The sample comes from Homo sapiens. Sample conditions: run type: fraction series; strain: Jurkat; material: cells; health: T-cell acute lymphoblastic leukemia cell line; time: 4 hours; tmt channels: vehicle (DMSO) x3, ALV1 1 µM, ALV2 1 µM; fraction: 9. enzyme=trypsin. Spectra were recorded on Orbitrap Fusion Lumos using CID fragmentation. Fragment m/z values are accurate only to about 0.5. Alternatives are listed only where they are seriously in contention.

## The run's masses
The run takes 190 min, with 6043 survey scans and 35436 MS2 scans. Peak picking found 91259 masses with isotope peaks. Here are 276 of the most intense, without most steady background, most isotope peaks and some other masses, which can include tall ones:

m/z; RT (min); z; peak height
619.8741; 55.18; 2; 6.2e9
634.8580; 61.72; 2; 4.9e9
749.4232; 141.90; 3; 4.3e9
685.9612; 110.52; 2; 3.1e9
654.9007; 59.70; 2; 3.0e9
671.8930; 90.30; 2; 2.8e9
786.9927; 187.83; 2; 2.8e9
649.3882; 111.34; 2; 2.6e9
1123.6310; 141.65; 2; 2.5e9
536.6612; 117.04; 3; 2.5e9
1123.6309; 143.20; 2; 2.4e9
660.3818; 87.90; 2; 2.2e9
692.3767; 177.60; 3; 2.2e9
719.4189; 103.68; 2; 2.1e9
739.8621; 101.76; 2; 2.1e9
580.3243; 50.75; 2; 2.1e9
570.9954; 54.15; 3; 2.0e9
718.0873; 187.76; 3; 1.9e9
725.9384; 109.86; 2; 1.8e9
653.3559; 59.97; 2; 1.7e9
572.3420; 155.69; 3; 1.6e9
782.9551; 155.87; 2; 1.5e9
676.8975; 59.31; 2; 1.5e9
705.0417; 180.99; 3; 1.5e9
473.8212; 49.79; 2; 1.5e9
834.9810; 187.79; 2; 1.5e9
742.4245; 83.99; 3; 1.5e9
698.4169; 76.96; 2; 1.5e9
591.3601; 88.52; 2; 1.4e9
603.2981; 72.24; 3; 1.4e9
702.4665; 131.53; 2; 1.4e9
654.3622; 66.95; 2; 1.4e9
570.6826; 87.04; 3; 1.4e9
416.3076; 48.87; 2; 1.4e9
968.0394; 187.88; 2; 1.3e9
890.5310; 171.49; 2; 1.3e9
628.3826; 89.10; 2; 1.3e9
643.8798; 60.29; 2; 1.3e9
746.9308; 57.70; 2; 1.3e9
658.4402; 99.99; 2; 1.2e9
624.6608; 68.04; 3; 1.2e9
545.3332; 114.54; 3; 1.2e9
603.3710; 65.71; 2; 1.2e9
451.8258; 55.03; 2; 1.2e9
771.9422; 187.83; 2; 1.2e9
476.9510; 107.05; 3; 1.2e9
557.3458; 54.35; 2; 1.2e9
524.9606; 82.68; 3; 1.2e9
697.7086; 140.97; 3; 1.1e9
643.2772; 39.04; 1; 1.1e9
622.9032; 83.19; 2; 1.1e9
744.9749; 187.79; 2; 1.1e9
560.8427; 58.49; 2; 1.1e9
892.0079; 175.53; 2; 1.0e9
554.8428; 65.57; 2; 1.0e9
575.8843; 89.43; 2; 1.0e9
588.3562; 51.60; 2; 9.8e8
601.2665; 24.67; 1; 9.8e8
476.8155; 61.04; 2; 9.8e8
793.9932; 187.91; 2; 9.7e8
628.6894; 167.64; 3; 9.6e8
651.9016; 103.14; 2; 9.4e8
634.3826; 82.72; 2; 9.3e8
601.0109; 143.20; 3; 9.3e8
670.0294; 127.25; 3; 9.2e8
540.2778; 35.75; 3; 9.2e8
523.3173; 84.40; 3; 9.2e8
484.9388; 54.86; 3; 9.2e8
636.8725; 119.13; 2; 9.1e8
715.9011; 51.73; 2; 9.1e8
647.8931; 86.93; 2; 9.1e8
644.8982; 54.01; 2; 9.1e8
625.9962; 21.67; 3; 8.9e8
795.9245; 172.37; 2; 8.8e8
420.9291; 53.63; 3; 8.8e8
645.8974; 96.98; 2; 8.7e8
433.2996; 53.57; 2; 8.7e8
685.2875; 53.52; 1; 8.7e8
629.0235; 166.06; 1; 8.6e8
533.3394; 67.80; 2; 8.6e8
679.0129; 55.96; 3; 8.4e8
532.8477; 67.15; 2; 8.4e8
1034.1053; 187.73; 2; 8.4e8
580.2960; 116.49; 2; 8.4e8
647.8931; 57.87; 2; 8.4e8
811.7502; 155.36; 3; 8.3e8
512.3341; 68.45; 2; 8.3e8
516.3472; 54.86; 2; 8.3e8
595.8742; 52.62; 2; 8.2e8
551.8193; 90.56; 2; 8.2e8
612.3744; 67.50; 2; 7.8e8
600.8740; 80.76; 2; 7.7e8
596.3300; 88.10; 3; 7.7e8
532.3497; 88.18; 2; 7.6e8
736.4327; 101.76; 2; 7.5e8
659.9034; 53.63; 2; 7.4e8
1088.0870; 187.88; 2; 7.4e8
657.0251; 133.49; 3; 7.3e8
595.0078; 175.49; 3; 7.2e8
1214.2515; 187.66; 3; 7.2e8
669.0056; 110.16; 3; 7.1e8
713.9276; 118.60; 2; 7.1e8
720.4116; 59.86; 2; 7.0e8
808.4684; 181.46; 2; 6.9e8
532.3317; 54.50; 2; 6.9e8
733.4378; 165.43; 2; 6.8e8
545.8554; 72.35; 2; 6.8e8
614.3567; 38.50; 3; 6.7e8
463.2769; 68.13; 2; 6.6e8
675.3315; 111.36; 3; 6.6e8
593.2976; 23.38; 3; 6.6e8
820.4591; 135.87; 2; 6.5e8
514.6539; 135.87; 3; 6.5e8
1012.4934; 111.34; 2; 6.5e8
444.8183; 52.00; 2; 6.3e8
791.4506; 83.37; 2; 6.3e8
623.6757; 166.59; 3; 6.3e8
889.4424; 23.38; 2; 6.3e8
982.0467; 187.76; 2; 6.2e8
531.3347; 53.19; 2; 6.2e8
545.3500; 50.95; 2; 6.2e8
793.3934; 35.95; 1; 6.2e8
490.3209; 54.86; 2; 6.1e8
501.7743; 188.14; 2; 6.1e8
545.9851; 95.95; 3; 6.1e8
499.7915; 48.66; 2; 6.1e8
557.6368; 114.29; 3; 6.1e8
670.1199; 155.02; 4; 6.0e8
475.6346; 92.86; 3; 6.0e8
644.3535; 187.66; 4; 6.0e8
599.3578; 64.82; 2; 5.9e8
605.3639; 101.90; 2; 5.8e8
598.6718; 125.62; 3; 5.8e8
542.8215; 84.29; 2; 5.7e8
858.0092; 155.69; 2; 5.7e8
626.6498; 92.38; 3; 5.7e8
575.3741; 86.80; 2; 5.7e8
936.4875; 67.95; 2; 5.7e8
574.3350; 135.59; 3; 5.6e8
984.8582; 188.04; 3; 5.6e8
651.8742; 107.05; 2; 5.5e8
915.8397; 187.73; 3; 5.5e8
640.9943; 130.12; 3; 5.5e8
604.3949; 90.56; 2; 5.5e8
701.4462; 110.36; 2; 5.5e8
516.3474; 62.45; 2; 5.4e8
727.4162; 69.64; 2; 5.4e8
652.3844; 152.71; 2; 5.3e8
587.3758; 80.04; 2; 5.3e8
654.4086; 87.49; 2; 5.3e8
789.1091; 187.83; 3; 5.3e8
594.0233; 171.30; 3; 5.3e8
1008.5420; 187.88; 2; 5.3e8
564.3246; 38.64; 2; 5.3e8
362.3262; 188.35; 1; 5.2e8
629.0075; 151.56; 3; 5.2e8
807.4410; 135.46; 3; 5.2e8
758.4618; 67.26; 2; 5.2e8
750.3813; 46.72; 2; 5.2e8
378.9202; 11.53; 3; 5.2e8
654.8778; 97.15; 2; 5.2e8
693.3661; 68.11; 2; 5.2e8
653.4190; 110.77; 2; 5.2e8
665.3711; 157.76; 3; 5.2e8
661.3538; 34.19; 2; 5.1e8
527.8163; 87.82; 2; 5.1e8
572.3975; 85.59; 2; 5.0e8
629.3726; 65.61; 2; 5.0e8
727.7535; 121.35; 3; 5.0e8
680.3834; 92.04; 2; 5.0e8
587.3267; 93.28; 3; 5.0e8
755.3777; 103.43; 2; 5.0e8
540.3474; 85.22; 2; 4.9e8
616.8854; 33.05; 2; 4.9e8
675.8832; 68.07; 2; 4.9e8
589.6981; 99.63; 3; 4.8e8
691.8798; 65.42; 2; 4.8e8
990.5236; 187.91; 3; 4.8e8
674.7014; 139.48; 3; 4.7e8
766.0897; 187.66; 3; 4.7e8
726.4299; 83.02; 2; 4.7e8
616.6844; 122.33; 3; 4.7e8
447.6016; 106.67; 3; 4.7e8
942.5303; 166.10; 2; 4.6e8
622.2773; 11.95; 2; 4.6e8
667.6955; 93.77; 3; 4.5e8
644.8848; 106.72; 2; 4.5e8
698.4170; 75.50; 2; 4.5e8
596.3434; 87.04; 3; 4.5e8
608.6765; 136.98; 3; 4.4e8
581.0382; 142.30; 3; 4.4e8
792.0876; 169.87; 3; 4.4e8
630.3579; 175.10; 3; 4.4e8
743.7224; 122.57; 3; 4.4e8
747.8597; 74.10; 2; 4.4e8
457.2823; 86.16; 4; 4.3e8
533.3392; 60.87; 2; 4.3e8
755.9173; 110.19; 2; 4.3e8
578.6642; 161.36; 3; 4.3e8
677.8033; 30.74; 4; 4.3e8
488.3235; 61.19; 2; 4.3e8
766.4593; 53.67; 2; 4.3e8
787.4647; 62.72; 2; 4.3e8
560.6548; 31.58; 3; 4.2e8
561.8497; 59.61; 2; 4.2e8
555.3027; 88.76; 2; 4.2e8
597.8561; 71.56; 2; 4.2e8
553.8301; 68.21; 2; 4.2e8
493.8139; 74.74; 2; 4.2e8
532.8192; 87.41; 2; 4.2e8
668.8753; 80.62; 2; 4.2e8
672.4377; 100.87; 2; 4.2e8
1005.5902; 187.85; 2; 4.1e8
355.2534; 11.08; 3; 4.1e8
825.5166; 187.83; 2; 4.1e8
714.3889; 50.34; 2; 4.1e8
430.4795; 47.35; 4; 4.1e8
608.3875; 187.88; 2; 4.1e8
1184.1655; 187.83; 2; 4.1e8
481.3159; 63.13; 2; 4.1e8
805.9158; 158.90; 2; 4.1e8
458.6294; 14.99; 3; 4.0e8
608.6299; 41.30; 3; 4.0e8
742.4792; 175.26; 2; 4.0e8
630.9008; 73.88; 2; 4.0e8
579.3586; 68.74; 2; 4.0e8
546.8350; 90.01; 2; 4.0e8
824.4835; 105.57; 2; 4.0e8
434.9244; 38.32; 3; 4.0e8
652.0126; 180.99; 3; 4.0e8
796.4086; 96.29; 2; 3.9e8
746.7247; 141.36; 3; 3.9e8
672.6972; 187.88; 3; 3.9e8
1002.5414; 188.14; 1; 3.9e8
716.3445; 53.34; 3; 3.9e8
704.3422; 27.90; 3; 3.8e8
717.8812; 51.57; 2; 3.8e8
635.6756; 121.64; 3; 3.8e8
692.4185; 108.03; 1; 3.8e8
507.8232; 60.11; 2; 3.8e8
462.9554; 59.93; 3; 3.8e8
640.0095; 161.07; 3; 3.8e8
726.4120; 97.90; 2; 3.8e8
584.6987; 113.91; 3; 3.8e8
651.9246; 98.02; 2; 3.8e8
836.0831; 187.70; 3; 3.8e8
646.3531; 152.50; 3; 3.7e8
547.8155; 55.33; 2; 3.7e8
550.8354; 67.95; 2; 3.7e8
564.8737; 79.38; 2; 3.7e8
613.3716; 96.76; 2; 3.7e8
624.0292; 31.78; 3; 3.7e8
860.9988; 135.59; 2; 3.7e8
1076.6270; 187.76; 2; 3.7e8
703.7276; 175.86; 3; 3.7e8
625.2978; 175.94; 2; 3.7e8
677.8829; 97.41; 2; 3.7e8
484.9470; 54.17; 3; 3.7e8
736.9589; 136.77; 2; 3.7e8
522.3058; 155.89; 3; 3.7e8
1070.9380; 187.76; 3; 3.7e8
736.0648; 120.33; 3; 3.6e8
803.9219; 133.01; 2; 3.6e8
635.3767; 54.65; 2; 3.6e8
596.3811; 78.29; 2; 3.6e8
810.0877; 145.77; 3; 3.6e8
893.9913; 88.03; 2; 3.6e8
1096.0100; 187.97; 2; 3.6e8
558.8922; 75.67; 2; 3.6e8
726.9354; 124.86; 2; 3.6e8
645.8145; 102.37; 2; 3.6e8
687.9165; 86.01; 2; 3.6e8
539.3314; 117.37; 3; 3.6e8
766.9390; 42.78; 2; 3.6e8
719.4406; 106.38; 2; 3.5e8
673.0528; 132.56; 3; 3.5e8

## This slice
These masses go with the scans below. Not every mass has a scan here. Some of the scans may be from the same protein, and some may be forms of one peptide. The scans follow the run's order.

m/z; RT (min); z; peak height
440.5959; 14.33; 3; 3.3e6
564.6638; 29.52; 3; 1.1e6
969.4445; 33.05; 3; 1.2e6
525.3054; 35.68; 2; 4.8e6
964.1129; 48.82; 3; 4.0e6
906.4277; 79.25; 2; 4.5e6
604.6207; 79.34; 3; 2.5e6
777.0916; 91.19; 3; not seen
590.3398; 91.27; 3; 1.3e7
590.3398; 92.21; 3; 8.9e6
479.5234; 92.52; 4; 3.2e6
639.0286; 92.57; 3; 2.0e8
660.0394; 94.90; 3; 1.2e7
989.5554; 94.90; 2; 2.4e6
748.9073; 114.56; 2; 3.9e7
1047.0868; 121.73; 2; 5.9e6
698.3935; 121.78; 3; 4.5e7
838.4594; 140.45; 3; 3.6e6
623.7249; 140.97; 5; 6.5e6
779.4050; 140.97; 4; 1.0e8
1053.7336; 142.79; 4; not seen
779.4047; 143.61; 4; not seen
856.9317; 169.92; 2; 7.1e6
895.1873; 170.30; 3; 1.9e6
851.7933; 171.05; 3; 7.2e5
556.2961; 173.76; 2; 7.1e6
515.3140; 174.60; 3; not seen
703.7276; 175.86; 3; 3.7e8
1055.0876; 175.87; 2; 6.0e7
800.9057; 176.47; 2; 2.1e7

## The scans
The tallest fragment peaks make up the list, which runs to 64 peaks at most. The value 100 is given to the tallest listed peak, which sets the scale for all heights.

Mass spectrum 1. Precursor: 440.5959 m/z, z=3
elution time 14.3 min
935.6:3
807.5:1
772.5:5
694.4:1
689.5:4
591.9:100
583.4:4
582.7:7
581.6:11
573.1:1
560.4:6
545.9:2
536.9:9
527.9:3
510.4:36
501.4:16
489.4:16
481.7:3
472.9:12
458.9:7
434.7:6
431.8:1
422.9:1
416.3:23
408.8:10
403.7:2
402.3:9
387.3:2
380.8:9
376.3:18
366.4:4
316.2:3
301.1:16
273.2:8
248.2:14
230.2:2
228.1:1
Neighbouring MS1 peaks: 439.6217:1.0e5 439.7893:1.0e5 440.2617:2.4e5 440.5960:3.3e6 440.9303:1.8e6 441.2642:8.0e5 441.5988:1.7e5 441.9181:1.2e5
Marked peaks:
376.3  y1
489.4  y2
560.4  y3
689.5  y4
316.2  b3 2+
380.8  b4 2+
416.3  b5 2+
472.9  b6 2+
772.5  y5-H2O
935.6  y6-H2O
434.7  prec-H2O 3+
ID: [+229.1629]-HYTEAIK[+229.1629] (confidence 80%); [+229.1629]-AMQEALAK[+229.1629] (confidence 15%)

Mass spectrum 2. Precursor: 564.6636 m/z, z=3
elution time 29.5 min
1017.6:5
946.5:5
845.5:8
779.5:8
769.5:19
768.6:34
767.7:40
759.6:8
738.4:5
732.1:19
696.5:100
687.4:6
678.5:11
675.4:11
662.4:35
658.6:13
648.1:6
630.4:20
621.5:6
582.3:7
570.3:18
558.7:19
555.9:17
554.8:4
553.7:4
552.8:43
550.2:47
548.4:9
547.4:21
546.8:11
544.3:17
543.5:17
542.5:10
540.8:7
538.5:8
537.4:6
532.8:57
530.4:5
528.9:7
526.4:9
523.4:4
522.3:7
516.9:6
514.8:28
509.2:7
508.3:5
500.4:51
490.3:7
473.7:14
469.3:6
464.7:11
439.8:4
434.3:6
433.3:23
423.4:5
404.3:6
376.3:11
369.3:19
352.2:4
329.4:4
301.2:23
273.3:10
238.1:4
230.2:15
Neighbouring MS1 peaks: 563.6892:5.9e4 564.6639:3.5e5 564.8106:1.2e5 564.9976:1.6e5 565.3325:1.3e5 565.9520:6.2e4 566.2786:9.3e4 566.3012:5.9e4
Marked peaks:
369.3  y3
582.3  y5
648.1  y13 2+
696.5  y14 2+
464.7  y14 3+
301.2  b1
469.3  b3
570.3  b4
738.4  b6
555.9  b10 2+
662.4  b12 2+
759.6  b14 2+
352.2  y3-NH3
508.3  y4-NH3
678.5  y6-NH3
779.5  y7-NH3
404.3  b7-H2O 2+
439.8  b8-H2O 2+
490.3  b9-H2O 2+
546.8  b10-H2O 2+
273.3  a1
558.7  prec-H2O 3+
ID: [+229.1629]-APATPASATLGRPPR (confidence 99%)
Source protein: ABI gene family member 3 (ABI3, Q9P2A4)

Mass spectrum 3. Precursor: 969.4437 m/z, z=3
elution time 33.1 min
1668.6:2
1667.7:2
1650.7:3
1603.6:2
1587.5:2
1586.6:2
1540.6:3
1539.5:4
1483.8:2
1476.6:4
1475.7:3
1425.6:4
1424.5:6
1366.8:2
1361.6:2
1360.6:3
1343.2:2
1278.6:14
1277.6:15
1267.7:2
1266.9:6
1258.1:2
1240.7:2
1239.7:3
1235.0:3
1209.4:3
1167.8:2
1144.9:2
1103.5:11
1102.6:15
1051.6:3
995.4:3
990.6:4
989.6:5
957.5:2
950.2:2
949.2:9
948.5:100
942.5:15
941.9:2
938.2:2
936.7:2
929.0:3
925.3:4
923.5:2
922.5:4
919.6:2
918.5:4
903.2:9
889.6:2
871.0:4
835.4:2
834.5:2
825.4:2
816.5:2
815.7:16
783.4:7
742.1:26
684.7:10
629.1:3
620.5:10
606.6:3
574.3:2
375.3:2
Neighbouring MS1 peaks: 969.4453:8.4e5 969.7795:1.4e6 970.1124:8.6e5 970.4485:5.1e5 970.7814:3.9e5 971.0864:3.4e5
Marked peaks:
375.3  y3
922.5  y8
1051.6  y9
1277.6  y11
1424.5  y12
1539.5  y13
1667.7  y14
903.2  y15 2+
574.3  b4
918.5  b7
989.6  b8
1102.6  b9
1239.7  b10
620.5  b10 2+
684.7  b11 2+
742.1  b12 2+
815.7  b13 2+
1366.8  b23 2+
1650.7  y14-NH3
825.4  y14-H2O 2+
919.6  b7 13C
923.5  y8 13C
990.6  b8 13C
1103.5  b9 13C
1240.7  b10 13C
1278.6  y11 13C
1425.6  y12 13C
1540.6  y13 13C
1668.6  y14 13C
ID: [+229.1629]-SGTVSQEALHQDM[+15.9949]PEESSEEDSLR (confidence 99%)
Source protein: Activating molecule in BECN1-regulated autophagy protein 1 (AMBRA1, Q9C0C7)

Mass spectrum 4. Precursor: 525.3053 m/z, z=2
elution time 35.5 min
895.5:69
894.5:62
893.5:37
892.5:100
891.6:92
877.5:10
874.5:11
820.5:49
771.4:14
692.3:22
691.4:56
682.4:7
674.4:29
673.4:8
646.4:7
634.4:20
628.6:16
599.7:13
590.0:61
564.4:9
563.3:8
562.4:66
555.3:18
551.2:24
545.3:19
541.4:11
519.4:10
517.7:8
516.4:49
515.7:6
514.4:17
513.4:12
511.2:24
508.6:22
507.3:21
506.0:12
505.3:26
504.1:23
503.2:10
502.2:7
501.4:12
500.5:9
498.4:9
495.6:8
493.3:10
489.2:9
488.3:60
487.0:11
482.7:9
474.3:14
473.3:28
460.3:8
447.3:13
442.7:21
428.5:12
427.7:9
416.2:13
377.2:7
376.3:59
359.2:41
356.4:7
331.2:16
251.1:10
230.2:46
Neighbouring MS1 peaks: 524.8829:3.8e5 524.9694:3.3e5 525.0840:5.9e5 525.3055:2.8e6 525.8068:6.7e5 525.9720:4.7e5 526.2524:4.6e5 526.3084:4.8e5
Marked peaks: no assignments
ID: no confident match

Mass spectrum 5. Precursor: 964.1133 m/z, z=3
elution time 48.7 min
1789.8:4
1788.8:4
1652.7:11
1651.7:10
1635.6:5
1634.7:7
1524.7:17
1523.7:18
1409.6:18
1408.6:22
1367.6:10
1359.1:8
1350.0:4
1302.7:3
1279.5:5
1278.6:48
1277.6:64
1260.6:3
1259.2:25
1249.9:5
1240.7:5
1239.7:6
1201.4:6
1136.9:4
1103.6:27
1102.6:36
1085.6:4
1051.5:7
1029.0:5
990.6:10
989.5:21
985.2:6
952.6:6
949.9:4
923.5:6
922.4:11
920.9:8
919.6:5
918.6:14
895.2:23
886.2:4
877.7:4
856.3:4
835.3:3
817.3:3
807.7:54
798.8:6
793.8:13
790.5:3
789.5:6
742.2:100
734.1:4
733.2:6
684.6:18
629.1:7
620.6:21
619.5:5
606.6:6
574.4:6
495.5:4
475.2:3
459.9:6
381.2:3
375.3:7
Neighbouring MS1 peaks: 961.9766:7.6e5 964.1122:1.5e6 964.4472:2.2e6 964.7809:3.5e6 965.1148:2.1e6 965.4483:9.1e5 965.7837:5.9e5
Compared with scan 3, the neutral mass is about 15.99 Da lighter. Recurring here: that scan's b9, b10, b10 2+, b11 2+, b12 2+, y3, y8 and y11. Shifted by that mass, divided by the ion's charge: scan 3's b13 2+ to 807.7, y12 to 1408.6, y13 to 1523.7, y14 to 1651.7, y15 2+ to 895.2.
Marked peaks:
375.3  y3
619.5  y5
835.3  y7
922.4  y8
1277.6  y11
1408.6  y12
1523.7  y13
1651.7  y14
1788.8  y15
895.2  y15 2+
475.2  b3
574.4  b4
789.5  b6
918.6  b7
989.5  b8
1102.6  b9
1239.7  b10
620.6  b10 2+
1367.6  b11
684.6  b11 2+
742.2  b12 2+
807.7  b13 2+
985.2  b16 2+
1260.6  y11-NH3
1634.7  y14-NH3
1085.6  b9-NH3
790.5  b6 13C
919.6  b7 13C
923.5  y8 13C
990.6  b8 13C
1103.6  b9 13C
1240.7  b10 13C
1278.6  y11 13C
1409.6  y12 13C
1524.7  y13 13C
1635.6  y14-NH3 13C
1652.7  y14 13C
1789.8  y15 13C
ID: [+229.1629]-SGTVSQEALHQDMPEESSEEDSLR (confidence 99%)
Source protein: Activating molecule in BECN1-regulated autophagy protein 1 (AMBRA1, Q9C0C7)

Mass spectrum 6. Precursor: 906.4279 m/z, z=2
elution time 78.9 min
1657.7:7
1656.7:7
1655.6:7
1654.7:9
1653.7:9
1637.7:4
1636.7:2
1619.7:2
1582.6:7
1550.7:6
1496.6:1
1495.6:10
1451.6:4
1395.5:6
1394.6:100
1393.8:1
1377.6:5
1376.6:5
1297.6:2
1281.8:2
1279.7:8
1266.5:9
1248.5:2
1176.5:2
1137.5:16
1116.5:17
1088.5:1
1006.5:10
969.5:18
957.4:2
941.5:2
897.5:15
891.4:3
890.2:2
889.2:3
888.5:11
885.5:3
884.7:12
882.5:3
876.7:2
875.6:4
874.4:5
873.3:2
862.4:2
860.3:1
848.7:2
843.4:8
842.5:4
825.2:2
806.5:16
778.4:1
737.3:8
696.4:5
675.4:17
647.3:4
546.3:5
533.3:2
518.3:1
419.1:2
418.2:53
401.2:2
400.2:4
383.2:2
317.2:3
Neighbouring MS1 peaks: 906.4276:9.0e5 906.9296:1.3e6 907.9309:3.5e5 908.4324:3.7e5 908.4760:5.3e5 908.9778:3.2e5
Marked peaks:
533.3  y5
696.4  y6
843.4  y7
1006.5  y8
1137.5  y9
1266.5  y10
1394.6  y11
1495.6  y12
317.2  b1
546.3  b3
675.4  b4
806.5  b5
969.5  b6
1116.5  b7
1279.7  b8
1451.6  b10
1550.7  b11
1637.7  b12
1248.5  y10-H2O
1619.7  b12-H2O
518.3  a3
647.3  a4
941.5  a6
418.2  y4 or b2
897.5  prec-H2O 2+
1395.5  y11 13C
1496.6  y12 13C
ID: [+229.1629]-STQEMYFYDGVSR (confidence 99%)
Source protein: Glutamate-rich protein 1 (ERICH1, Q86X53)

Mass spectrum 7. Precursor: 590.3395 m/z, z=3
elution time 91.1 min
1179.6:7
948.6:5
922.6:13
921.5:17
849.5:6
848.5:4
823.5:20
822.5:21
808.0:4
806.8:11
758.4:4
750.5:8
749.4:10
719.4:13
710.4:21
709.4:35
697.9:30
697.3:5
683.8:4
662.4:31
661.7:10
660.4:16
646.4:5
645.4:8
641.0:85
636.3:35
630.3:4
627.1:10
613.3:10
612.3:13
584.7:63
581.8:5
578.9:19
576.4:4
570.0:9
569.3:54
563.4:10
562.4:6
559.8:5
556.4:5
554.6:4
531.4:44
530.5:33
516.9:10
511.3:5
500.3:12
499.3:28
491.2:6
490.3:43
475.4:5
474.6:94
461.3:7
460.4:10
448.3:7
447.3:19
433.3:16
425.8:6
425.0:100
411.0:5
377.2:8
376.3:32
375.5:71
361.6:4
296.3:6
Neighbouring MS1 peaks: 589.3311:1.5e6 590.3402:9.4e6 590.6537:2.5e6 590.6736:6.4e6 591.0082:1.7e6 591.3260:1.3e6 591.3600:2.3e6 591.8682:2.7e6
Marked peaks:
376.3  y1
447.3  y2
709.4  y4
822.5  y5
921.5  y6
636.3  y9 2+
499.3  b3
612.3  b4
749.4  b5
375.5  b5 2+
848.5  b6
425.0  b6 2+
474.6  b7 2+
661.7  b10 2+
697.3  b11 2+
576.4  y3-H2O
627.1  y9-H2O 2+
584.7  prec-H2O 3+
377.2  y1 13C
448.3  y2 13C
500.3  b3 13C
710.4  y4 13C
922.6  y6 13C
ID: [+229.1629]-PGDLHVVLDM[+15.9949]AK[+229.1629] (confidence 99%)
Source protein: Pre-rRNA-processing protein TSR1 homolog (TSR1, Q2NL82)

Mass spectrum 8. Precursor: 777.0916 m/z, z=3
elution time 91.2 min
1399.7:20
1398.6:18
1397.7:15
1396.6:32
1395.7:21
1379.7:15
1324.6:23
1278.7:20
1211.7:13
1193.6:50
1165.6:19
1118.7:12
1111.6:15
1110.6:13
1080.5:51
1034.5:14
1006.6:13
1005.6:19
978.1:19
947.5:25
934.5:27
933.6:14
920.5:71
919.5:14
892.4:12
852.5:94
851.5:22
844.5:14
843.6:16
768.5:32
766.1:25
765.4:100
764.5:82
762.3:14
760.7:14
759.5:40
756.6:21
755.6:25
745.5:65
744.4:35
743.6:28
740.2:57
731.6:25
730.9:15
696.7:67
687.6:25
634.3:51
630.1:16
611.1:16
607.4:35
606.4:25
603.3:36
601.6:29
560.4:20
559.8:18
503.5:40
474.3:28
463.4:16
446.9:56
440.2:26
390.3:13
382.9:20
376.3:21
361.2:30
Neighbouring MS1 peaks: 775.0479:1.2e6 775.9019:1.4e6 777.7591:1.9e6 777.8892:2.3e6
Marked peaks:
376.3  y1
463.4  y2
764.5  y5
382.9  y5 2+
851.5  y6
1110.6  y9
1211.7  y10
606.4  y10 2+
1324.6  y11
390.3  b6 2+
892.4  b7
446.9  b7 2+
1005.6  b8
503.5  b8 2+
1118.7  b9
559.8  b9 2+
696.7  b12 2+
740.2  b13 2+
762.3  b6-NH3
601.6  b10-H2O 2+
630.1  b11-H2O 2+
687.6  b12-H2O 2+
730.9  b13-H2O 2+
1006.6  b8 13C
ID: [+229.1629]-HGSGPNIILTGDSSPGFSK[+229.1629] (confidence 99%)
Source protein: CREB-regulated transcription coactivator 2 (CRTC2, Q53ET0)

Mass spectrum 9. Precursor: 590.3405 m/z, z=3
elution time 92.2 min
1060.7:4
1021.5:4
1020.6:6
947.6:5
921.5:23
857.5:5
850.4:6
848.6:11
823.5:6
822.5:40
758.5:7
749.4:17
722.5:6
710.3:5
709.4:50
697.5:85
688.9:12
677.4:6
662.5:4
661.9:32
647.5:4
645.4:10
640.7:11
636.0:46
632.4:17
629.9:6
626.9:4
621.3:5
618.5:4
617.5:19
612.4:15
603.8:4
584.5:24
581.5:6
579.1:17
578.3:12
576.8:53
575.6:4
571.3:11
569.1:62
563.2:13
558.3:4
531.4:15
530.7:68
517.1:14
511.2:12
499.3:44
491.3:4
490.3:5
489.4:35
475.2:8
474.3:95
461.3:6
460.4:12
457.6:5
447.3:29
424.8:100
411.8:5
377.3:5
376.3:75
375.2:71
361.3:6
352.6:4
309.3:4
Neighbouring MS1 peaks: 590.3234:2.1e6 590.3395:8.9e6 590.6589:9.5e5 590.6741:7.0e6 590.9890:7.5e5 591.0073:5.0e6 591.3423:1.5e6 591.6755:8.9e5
The same precursor as scan 7. Shared peaks include scan 7's b10 2+, b11 2+, y1, y2, y4, y5, y6 and y9 2+.
Marked peaks:
376.3  y1
447.3  y2
709.4  y4
822.5  y5
411.8  y5 2+
921.5  y6
1020.6  y7
511.2  y7 2+
636.0  y9 2+
499.3  b3
612.4  b4
749.4  b5
375.2  b5 2+
848.6  b6
424.8  b6 2+
947.6  b7
474.3  b7 2+
1060.7  b8
530.7  b8 2+
661.9  b10 2+
697.5  b11 2+
688.9  b11-H2O 2+ or b11-NH3 2+
584.5  prec-H2O 3+
377.3  y1 13C
710.3  y4 13C
823.5  y5 13C
1021.5  y7 13C
ID: [+229.1629]-PGDLHVVLDM[+15.9949]AK[+229.1629] (confidence 99%)
Source protein: Pre-rRNA-processing protein TSR1 homolog (TSR1, Q2NL82)

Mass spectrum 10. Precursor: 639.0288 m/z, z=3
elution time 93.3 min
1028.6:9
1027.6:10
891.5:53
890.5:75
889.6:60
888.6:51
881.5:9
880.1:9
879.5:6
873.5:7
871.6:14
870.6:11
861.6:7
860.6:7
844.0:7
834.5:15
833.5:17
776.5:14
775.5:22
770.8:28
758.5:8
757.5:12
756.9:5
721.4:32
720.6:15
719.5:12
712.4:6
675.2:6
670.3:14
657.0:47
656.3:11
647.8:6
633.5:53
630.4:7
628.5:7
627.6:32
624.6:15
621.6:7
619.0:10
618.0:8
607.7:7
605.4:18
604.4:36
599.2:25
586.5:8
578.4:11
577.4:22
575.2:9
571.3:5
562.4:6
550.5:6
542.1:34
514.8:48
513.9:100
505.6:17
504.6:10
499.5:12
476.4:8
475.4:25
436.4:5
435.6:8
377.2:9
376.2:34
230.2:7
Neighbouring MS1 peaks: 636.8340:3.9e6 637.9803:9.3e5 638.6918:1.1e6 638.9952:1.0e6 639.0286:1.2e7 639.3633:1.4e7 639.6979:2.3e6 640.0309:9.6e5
Marked peaks:
376.2  y1
475.4  y2
604.4  y3
719.5  y4
833.5  y5
890.5  y6
1027.6  y7
621.6  y9 2+
670.3  y10 2+
577.4  b3
775.5  b5
888.6  b6
542.1  b8 2+
599.2  b9 2+
656.3  b10 2+
770.8  b12 2+
586.5  y3-H2O
873.5  y6-NH3
757.5  b5-H2O
377.2  y1 13C
476.4  y2 13C
578.4  b3 13C
605.4  y3 13C
776.5  b5 13C
891.5  y6 13C
ID: [+229.1629]-SLFPTIHGNDEVK[+229.1629] (confidence 99%)
Source protein: DNA replication licensing factor MCM6 (MCM6, Q14566)

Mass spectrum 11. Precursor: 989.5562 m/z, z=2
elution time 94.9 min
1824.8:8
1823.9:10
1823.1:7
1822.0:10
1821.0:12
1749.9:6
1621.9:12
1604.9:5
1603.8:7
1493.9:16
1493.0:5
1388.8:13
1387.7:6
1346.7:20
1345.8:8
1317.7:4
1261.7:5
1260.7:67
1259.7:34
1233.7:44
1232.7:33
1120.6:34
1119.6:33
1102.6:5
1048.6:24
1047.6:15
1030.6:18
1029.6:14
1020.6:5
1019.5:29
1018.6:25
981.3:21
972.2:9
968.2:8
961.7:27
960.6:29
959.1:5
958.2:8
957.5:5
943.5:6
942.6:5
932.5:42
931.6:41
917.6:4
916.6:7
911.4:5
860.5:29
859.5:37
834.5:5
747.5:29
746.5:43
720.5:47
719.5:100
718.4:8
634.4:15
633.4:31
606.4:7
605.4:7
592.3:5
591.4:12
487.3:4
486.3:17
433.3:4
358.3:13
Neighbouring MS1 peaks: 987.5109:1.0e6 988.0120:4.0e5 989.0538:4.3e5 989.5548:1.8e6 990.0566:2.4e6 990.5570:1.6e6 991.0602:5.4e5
Marked peaks:
433.3  y2
591.4  y4
719.5  y6
834.5  y7
931.6  y8
1018.6  y9
1119.6  y10
1232.7  y11
1345.8  y12
1493.0  y13
358.3  b1
486.3  b2
633.4  b3
746.5  b4
859.5  b5
960.6  b6
1047.6  b7
1259.7  b9
1387.7  b11
1102.6  y10-NH3
1603.8  y14-NH3
942.6  b6-H2O
943.5  b6-NH3
1029.6  b7-H2O
1030.6  b7-NH3
605.4  a3
718.4  a4
932.5  a6
487.3  b2 13C
592.3  y4 13C
634.4  b3 13C
720.5  y6 13C
1604.9  y14-NH3 13C
ID: [+229.1629]-QQFILTSPDGAGTGK[+229.1629] (confidence 99%)
Source protein: Nuclear receptor subfamily 2 group C member 2 (NR2C2, P49116)

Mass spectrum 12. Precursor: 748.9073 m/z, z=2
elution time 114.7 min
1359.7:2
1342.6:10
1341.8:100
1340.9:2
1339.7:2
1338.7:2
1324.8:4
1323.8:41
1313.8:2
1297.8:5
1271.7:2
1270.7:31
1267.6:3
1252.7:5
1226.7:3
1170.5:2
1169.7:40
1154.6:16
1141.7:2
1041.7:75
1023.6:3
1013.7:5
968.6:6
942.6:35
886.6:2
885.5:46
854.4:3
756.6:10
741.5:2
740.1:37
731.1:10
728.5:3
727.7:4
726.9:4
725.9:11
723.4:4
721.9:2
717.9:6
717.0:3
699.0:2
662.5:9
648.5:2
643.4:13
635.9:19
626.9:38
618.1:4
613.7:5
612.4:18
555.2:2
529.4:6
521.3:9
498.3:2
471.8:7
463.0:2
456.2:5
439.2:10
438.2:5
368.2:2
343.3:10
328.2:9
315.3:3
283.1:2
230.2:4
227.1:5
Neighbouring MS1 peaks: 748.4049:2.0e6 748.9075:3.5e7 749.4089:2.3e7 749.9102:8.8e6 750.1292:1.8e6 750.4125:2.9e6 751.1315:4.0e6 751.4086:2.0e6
Marked peaks:
227.1  y2
328.2  y3
456.2  y4
612.4  y6
741.5  y7
854.4  y8
968.6  y9
1154.6  y10
343.3  b1
529.4  b2
643.4  b3
756.6  b4
885.5  b5
942.6  b6
1041.7  b7
1169.7  b8
1270.7  b9
1341.8  b10
438.2  y4-H2O
439.2  y4-NH3
723.4  y7-H2O
1023.6  b7-H2O
1252.7  b9-H2O
1323.8  b10-H2O
315.3  a1
1013.7  a7
1313.8  a10
740.1  prec-H2O 2+
886.6  b5 13C
1170.5  b8 13C
1271.7  b9 13C
1342.6  b10 13C
ID: [+229.1629]-IWNLEGVQTAH (confidence 99%)
Source protein: Nucleoporin Nup37 (NUP37, Q8NFH4)

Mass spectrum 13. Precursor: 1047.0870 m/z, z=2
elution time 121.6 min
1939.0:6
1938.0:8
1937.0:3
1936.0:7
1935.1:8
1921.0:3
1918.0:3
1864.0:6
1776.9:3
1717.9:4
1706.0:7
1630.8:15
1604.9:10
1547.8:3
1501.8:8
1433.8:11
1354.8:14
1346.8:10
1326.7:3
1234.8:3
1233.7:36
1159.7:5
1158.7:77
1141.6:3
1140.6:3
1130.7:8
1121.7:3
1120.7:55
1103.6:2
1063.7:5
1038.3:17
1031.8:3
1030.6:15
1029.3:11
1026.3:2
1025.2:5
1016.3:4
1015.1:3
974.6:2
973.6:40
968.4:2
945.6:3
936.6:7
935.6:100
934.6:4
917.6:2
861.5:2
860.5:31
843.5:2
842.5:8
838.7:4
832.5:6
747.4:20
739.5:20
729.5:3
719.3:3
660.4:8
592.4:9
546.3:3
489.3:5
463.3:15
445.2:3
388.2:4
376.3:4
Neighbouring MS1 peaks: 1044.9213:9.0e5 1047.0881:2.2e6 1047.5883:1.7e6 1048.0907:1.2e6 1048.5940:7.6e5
Marked peaks:
376.3  y1
463.3  y2
592.4  y3
739.5  y4
838.7  y5
935.6  y6
1063.7  y7
1120.7  y8
1233.7  y9
1346.8  y10
1433.8  y11
1547.8  y12
1604.9  y13
1706.0  y14
1776.9  y15
388.2  b2
489.3  b3
546.3  b4
660.4  b5
747.4  b6
860.5  b7
973.6  b8
1030.6  b9
1158.7  b10
1354.8  b12
1501.8  b13
1630.8  b14
1717.9  b15
445.2  y2-H2O
917.6  y6-H2O
1103.6  y8-NH3
729.5  b6-H2O
842.5  b7-H2O
1140.6  b10-H2O
1141.6  b10-NH3
719.3  a6
832.5  a7
945.6  a8
1130.7  a10
1326.7  a12
1038.3  prec-H2O 2+
861.5  b7 13C
936.6  y6 13C
974.6  b8 13C
1121.7  y8 13C
1159.7  b10 13C
1234.8  y9 13C
ID: [+229.1629]-SATGNSILGQPVFESK[+229.1629] (confidence 99%)
Source protein: GTPase IMAP family member 5 (GIMAP5, Q96F15)

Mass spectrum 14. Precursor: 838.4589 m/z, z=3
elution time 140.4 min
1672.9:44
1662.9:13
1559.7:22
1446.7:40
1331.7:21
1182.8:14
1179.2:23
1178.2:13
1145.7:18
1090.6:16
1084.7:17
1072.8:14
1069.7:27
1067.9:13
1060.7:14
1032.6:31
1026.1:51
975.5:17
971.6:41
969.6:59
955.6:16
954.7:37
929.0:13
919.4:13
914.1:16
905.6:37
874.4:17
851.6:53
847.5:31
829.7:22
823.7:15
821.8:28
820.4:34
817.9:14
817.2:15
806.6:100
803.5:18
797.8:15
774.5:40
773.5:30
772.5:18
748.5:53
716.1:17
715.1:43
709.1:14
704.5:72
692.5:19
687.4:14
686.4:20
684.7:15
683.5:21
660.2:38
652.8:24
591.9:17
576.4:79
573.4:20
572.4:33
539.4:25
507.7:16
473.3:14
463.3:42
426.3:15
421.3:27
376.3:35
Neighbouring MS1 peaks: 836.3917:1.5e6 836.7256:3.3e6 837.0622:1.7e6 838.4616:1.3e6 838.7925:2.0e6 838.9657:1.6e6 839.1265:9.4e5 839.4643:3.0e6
Marked peaks:
376.3  y1
463.3  y2
576.4  y3
704.5  y4
421.3  y5 2+
954.7  y6
1182.8  y8
591.9  y8 2+
820.4  y13 2+
971.6  y16 2+
572.4  b3
874.4  b6
975.5  b7
1032.6  b8
1145.7  b9
1331.7  b11
1446.7  b12
1559.7  b13
1672.9  b14
905.6  b15 2+
969.6  b16 2+
1026.1  b17 2+
1069.7  b18 2+
715.1  b12-H2O 2+
1060.7  b18-H2O 2+
686.4  y17 3+ or y4-H2O
955.6  y6 13C
ID: [+229.1629]-VQDTSNTGLGEDIIHQLSK[+229.1629] (confidence 99%)
Source protein: WD repeat-containing protein 75 (WDR75, Q8IWA0)

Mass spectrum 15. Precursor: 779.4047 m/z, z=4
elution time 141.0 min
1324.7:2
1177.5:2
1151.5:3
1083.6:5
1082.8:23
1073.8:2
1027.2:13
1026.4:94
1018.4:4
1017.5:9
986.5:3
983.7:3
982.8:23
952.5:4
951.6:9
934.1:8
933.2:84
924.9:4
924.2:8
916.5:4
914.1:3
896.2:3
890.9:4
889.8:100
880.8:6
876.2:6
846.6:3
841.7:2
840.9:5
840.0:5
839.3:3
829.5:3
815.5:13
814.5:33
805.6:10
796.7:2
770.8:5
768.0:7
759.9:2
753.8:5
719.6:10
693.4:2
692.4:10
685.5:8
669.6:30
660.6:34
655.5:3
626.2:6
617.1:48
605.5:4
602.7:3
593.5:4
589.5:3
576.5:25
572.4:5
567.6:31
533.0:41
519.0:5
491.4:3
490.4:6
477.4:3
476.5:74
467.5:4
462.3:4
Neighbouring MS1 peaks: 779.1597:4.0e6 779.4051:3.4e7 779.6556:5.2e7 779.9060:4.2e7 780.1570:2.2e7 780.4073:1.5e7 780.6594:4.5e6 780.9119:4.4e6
Marked peaks:
490.4  y2
605.5  y3
692.4  y4
829.5  y5
916.5  y6
1017.5  y7
1177.5  y8
1324.7  y9
719.6  y10 2+
805.6  y12 2+
889.8  y14 2+
933.2  y15 2+
982.8  y16 2+
1026.4  y17 2+
1082.8  y18 2+
572.4  b4
685.5  b5
814.5  b6
951.6  b7
476.5  b7 2+
533.0  b8 2+
576.5  b9 2+
669.6  b11 2+
896.2  b16 2+
491.4  y2 13C
693.4  y4 13C
815.5  b6 13C
952.5  b7 13C
1018.4  y7 13C
ID: [+229.1629]-LGATIEHISVSPAGDLFC[+57.0215]TSHSDNK[+229.1629] (confidence 99%)
Source protein: WD repeat-containing protein 75 (WDR75, Q8IWA0)

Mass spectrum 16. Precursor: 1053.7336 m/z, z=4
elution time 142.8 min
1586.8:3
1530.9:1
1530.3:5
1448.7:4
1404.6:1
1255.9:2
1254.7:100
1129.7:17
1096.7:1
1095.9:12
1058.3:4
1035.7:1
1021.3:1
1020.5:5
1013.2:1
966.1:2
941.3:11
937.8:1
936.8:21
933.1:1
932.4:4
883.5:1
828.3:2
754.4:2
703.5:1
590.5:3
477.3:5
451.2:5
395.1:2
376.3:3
Marked peaks:
376.3  y1
477.3  y2
1448.7  y23 2+
1095.9  y17-H2O 2+
1586.8  b25-H2O 2+
ID: [+42.0106]-MADIDNK[+229.1629]EQSELDQDLDDVEEVEEEETGEETK[+229.1629] (confidence 90%)
Source protein: Nucleosome assembly protein 1-like 1 (NAP1L1, P55209)

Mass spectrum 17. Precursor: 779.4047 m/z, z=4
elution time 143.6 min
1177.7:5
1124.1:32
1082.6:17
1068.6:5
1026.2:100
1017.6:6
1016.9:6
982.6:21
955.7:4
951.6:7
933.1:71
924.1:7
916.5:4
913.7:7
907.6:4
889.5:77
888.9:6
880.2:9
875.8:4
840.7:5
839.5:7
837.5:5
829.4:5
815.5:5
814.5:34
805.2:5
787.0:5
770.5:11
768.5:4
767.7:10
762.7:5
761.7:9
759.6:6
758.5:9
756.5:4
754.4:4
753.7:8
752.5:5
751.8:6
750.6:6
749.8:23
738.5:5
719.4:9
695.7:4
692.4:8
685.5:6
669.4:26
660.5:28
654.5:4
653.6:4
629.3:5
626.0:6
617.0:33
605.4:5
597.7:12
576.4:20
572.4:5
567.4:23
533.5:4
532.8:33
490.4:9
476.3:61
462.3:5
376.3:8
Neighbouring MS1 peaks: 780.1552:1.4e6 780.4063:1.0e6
The same precursor as scan 15, but 3 min later. The peaks in common include that scan's y7, y8, y10 2+, y14 2+, y15 2+, y16 2+, y17 2+ and y18 2+.
Marked peaks:
376.3  y1
490.4  y2
605.4  y3
692.4  y4
829.4  y5
916.5  y6
1017.6  y7
1177.7  y8
719.4  y10 2+
889.5  y14 2+
933.1  y15 2+
982.6  y16 2+
1026.2  y17 2+
1082.6  y18 2+
572.4  b4
685.5  b5
814.5  b6
951.6  b7
476.3  b7 2+
532.8  b8 2+
576.4  b9 2+
669.4  b11 2+
753.7  b13 2+
839.5  b15 2+
815.5  b6 13C
ID: [+229.1629]-LGATIEHISVSPAGDLFC[+57.0215]TSHSDNK[+229.1629] (confidence 99%)
Source protein: WD repeat-containing protein 75 (WDR75, Q8IWA0)

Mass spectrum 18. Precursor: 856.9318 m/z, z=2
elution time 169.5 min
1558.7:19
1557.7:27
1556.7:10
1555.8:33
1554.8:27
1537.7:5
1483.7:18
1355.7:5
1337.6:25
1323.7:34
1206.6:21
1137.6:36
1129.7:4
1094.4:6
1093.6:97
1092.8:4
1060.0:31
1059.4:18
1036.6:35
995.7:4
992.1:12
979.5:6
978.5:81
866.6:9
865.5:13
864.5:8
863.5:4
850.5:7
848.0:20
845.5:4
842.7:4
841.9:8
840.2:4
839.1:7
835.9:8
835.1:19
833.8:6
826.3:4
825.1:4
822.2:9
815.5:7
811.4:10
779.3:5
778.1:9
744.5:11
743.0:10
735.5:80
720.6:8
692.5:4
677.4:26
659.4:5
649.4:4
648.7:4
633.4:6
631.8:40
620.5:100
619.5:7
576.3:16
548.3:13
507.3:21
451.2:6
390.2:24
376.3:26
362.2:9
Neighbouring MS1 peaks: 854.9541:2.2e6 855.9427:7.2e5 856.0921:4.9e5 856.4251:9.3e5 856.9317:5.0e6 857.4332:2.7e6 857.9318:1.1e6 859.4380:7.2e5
Marked peaks:
376.3  y1
507.3  y2
620.5  y3
735.5  y4
850.5  y5
1036.6  y6
1137.6  y7
1323.7  y8
390.2  b1
576.3  b2
677.4  b3
863.5  b4
978.5  b5
1093.6  b6
1206.6  b7
1337.6  b8
659.4  b3-H2O
845.5  b4-H2O
362.2  a1
548.3  a2
649.4  a3
848.0  prec-H2O 2+
979.5  b5 13C
1094.4  b6 13C
ID: [+229.1629]-C[+57.0215]WTWDDIMK[+229.1629] (confidence 99%)
Source protein: N(6)-adenosine-methyltransferase non-catalytic subunit METTL14 (METTL14, Q9HCE5)

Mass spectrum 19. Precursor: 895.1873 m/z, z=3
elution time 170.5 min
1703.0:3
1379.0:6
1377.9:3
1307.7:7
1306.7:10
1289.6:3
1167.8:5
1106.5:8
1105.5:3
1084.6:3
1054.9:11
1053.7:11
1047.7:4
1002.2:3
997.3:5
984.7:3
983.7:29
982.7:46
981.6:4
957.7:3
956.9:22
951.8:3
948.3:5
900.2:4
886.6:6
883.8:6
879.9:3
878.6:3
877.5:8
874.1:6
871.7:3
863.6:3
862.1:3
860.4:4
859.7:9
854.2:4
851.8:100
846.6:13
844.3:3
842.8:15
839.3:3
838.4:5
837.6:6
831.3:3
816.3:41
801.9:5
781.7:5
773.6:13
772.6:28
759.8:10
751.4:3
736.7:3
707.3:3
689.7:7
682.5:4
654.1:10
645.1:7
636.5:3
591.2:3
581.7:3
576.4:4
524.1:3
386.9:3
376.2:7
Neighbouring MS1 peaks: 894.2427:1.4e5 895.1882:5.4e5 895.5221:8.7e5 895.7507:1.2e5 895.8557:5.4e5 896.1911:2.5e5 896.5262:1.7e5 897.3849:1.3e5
Marked peaks:
376.2  y1
576.4  y3
772.6  y5
386.9  y5 2+
982.7  y7
1053.7  y8
1377.9  y11
689.7  y11 2+
682.5  b4
1047.7  b7
1306.7  b10
654.1  b10 2+
759.8  b12 2+
816.3  b13 2+
851.8  b14 2+
900.2  b15 2+
956.9  b16 2+
1054.9  b18 2+
842.8  b14-H2O 2+ or b14-NH3 2+
773.6  y5 13C
983.7  y7 13C
1307.7  b10 13C
ID: [+229.1629]-LLPEVHEDGSPNLAPIPVTVK[+229.1629] (confidence 99%)
Source protein: Nuclear factor of activated T-cells, cytoplasmic 1 (NFATC1, O95644)

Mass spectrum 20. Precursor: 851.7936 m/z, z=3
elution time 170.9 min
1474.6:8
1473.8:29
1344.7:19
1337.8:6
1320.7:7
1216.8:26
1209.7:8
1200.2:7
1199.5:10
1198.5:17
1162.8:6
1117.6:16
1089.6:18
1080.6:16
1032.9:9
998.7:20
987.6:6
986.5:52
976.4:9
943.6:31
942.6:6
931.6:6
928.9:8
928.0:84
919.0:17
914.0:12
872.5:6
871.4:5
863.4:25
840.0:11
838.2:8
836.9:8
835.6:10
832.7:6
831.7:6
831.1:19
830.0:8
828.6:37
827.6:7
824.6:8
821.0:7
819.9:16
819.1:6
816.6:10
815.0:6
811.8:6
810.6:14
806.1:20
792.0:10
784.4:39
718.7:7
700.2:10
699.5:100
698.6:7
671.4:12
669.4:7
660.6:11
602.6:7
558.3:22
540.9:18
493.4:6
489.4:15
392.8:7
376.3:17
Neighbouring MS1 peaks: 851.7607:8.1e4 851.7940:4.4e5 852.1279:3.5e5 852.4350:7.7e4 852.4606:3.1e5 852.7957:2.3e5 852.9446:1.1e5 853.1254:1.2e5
Marked peaks:
376.3  y1
489.4  y2
699.5  y4
828.6  y5
943.6  y6
1080.6  y7
540.9  y7 2+
1209.7  y8
1337.8  y9
669.4  y9 2+
998.7  y15 2+
558.3  b3
671.4  b4
392.8  b5 2+
871.4  b6
986.5  b7
1117.6  b8
1216.8  b9
1344.7  b10
1473.8  b11
806.1  b12 2+
863.4  b13 2+
928.0  b14 2+
976.4  b15 2+
1032.9  b16 2+
810.6  y5-H2O
1320.7  y9-NH3
919.0  b14-H2O 2+
784.4  b5 or y11 2+
1089.6  b17 2+ or a8
987.6  b7 13C
1474.6  b11 13C
ID: [+229.1629]-NVDLLSDMVQEHDEPILK[+229.1629] (confidence 99%)
Source protein: Nucleosome assembly protein 1-like 1 (NAP1L1, P55209)

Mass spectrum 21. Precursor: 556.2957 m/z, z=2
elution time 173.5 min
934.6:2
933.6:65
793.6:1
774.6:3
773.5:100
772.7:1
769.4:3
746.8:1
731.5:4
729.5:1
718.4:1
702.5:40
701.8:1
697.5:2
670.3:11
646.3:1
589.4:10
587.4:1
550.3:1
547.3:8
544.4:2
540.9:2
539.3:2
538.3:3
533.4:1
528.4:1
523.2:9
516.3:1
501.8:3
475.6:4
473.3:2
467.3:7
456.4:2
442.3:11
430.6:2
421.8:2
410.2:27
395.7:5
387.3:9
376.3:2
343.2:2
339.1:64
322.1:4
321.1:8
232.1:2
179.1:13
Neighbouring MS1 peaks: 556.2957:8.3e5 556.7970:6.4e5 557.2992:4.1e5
Marked peaks:
179.1  y1
339.1  y2
410.2  y3
523.2  y4
670.3  y5
769.4  y6
442.3  b2
589.4  b3
702.5  b4
773.5  b5
933.6  b6
321.1  y2-H2O
547.3  prec-H2O 2+
774.6  b5 13C
934.6  b6 13C
ID: [+229.1629]-LVFLAC[+57.0215]C[+57.0215] (confidence 99%)
Source protein: DNA replication licensing factor MCM6 (MCM6, Q14566)

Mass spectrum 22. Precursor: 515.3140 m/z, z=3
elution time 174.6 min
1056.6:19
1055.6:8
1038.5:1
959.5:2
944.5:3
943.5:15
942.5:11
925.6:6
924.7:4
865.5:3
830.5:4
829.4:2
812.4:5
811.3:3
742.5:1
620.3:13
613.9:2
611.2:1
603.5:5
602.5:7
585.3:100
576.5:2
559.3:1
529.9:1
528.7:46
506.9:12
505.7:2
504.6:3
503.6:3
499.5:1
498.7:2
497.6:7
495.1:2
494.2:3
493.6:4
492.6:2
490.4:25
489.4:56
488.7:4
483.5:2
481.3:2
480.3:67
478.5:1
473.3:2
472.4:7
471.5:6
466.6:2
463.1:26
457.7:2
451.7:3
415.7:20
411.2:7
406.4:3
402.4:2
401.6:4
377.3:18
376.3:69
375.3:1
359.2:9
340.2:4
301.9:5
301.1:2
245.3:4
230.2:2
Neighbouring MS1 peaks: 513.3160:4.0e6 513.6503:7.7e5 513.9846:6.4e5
Marked peaks:
376.3  y1
489.4  y2
245.3  y2 2+
602.5  y3
301.9  y3 2+
829.4  b10
415.7  b10 2+
942.5  b11
1055.6  b12
528.7  b12 2+
585.3  b13 2+
359.2  y1-NH3
340.2  b5-H2O
411.2  b6-H2O
463.1  b11-H2O 2+
377.3  y1 13C
490.4  y2 13C
ID: TGAAGAEALSLLLK[+229.1629] (confidence 99%)
Source protein: KAT8 regulatory NSL complex subunit 3 (KANSL3, Q9P2N6)

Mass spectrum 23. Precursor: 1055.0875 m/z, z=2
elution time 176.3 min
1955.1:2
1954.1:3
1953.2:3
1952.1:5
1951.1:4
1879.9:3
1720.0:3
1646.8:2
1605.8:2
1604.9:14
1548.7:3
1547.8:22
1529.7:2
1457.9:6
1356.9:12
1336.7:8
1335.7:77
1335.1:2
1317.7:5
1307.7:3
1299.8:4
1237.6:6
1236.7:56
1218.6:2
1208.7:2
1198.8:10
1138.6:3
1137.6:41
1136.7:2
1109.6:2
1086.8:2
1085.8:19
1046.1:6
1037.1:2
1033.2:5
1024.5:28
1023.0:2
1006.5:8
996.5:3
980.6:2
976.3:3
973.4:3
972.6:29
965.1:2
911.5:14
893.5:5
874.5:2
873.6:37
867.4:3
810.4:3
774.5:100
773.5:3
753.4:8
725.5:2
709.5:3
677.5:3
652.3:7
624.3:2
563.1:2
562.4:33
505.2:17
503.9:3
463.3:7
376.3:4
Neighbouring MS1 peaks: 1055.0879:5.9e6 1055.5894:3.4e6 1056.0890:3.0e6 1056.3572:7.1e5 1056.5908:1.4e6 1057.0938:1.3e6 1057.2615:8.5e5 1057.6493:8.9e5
Marked peaks:
376.3  y1
463.3  y2
562.4  y3
677.5  y4
774.5  y5
873.6  y6
972.6  y7
1085.8  y8
1198.8  y9
1299.8  y10
1356.9  y11
1457.9  y12
1604.9  y13
1720.0  y14
505.2  b2
652.3  b3
753.4  b4
810.4  b5
911.5  b6
1024.5  b7
1137.6  b8
1236.7  b9
1335.7  b10
1547.8  b12
1646.8  b13
893.5  b6-H2O
1006.5  b7-H2O
1218.6  b9-H2O
1317.7  b10-H2O
1529.7  b12-H2O
624.3  a3
996.5  a7
1109.6  a8
1307.7  a10
1046.1  prec-H2O 2+
874.5  y6 13C
1086.8  y8 13C
1138.6  b8 13C
1237.6  b9 13C
1336.7  b10 13C
1548.7  b12 13C
1605.8  y13 13C
ID: [+229.1629]-C[+57.0215]DFTGTLIVVPDVSK[+229.1629] (confidence 99%)
Source protein: DNA replication licensing factor MCM6 (MCM6, Q14566)

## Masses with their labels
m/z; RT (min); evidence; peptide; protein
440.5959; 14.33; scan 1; [+229.1629]-HYTEAIK[+229.1629] (uncertain); -
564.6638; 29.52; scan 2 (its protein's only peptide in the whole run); [+229.1629]-APATPASATLGRPPR; ABI3 (rests on one peptide)
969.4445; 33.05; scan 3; [+229.1629]-SGTVSQEALHQDM[+15.9949]PEESSEEDSLR; AMBRA1
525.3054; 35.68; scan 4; not assigned; -
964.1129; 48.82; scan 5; [+229.1629]-SGTVSQEALHQDMPEESSEEDSLR; AMBRA1
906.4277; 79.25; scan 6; [+229.1629]-STQEMYFYDGVSR; ERICH1
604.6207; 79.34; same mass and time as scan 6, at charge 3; [+229.1629]-STQEMYFYDGVSR; ERICH1
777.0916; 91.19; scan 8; [+229.1629]-HGSGPNIILTGDSSPGFSK[+229.1629]; CRTC2
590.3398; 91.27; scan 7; [+229.1629]-PGDLHVVLDM[+15.9949]AK[+229.1629]; TSR1
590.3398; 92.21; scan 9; [+229.1629]-PGDLHVVLDM[+15.9949]AK[+229.1629]; TSR1
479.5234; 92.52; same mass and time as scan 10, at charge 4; [+229.1629]-SLFPTIHGNDEVK[+229.1629]; MCM6
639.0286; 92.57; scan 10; [+229.1629]-SLFPTIHGNDEVK[+229.1629]; MCM6
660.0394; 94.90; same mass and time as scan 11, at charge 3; [+229.1629]-QQFILTSPDGAGTGK[+229.1629]; NR2C2
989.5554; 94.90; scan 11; [+229.1629]-QQFILTSPDGAGTGK[+229.1629]; NR2C2
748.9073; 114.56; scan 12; [+229.1629]-IWNLEGVQTAH; NUP37
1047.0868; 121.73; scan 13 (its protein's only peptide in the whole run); [+229.1629]-SATGNSILGQPVFESK[+229.1629]; GIMAP5 (rests on one peptide)
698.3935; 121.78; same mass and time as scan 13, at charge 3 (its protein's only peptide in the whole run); [+229.1629]-SATGNSILGQPVFESK[+229.1629]; GIMAP5 (rests on one peptide)
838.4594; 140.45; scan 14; [+229.1629]-VQDTSNTGLGEDIIHQLSK[+229.1629]; WDR75
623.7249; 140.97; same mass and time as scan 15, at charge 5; [+229.1629]-LGATIEHISVSPAGDLFC[+57.0215]TSHSDNK[+229.1629]; WDR75
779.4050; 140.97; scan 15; [+229.1629]-LGATIEHISVSPAGDLFC[+57.0215]TSHSDNK[+229.1629]; WDR75
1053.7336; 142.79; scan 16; [+42.0106]-MADIDNK[+229.1629]EQSELDQDLDDVEEVEEEETGEETK[+229.1629]; NAP1L1
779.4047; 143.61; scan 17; [+229.1629]-LGATIEHISVSPAGDLFC[+57.0215]TSHSDNK[+229.1629]; WDR75
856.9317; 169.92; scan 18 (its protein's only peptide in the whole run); [+229.1629]-C[+57.0215]WTWDDIMK[+229.1629]; METTL14 (rests on one peptide)
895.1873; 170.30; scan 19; [+229.1629]-LLPEVHEDGSPNLAPIPVTVK[+229.1629]; NFATC1
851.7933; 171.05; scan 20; [+229.1629]-NVDLLSDMVQEHDEPILK[+229.1629]; NAP1L1
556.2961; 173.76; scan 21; [+229.1629]-LVFLAC[+57.0215]C[+57.0215]; MCM6
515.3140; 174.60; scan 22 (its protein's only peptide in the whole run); TGAAGAEALSLLLK[+229.1629]; KANSL3 (rests on one peptide)
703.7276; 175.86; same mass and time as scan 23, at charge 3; [+229.1629]-C[+57.0215]DFTGTLIVVPDVSK[+229.1629]; MCM6
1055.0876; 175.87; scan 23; [+229.1629]-C[+57.0215]DFTGTLIVVPDVSK[+229.1629]; MCM6
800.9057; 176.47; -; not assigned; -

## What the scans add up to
- Scans 10, 21 and 23: 3 peptides of DNA replication licensing factor MCM6 (MCM6, Q14566). These scans cover residues 242-256, 296-302 and 353-365 of its 821 residues.
- Scans 14, 15 and 17: 2 peptides of WD repeat-containing protein 75 (WDR75, Q8IWA0). These scans cover residues 289-313 and 792-810 of its 830 residues.
- Scans 16 and 20: 2 peptides of Nucleosome assembly protein 1-like 1 (NAP1L1, P55209). These scans cover residues 1-32 and 177-194 of its 391 residues.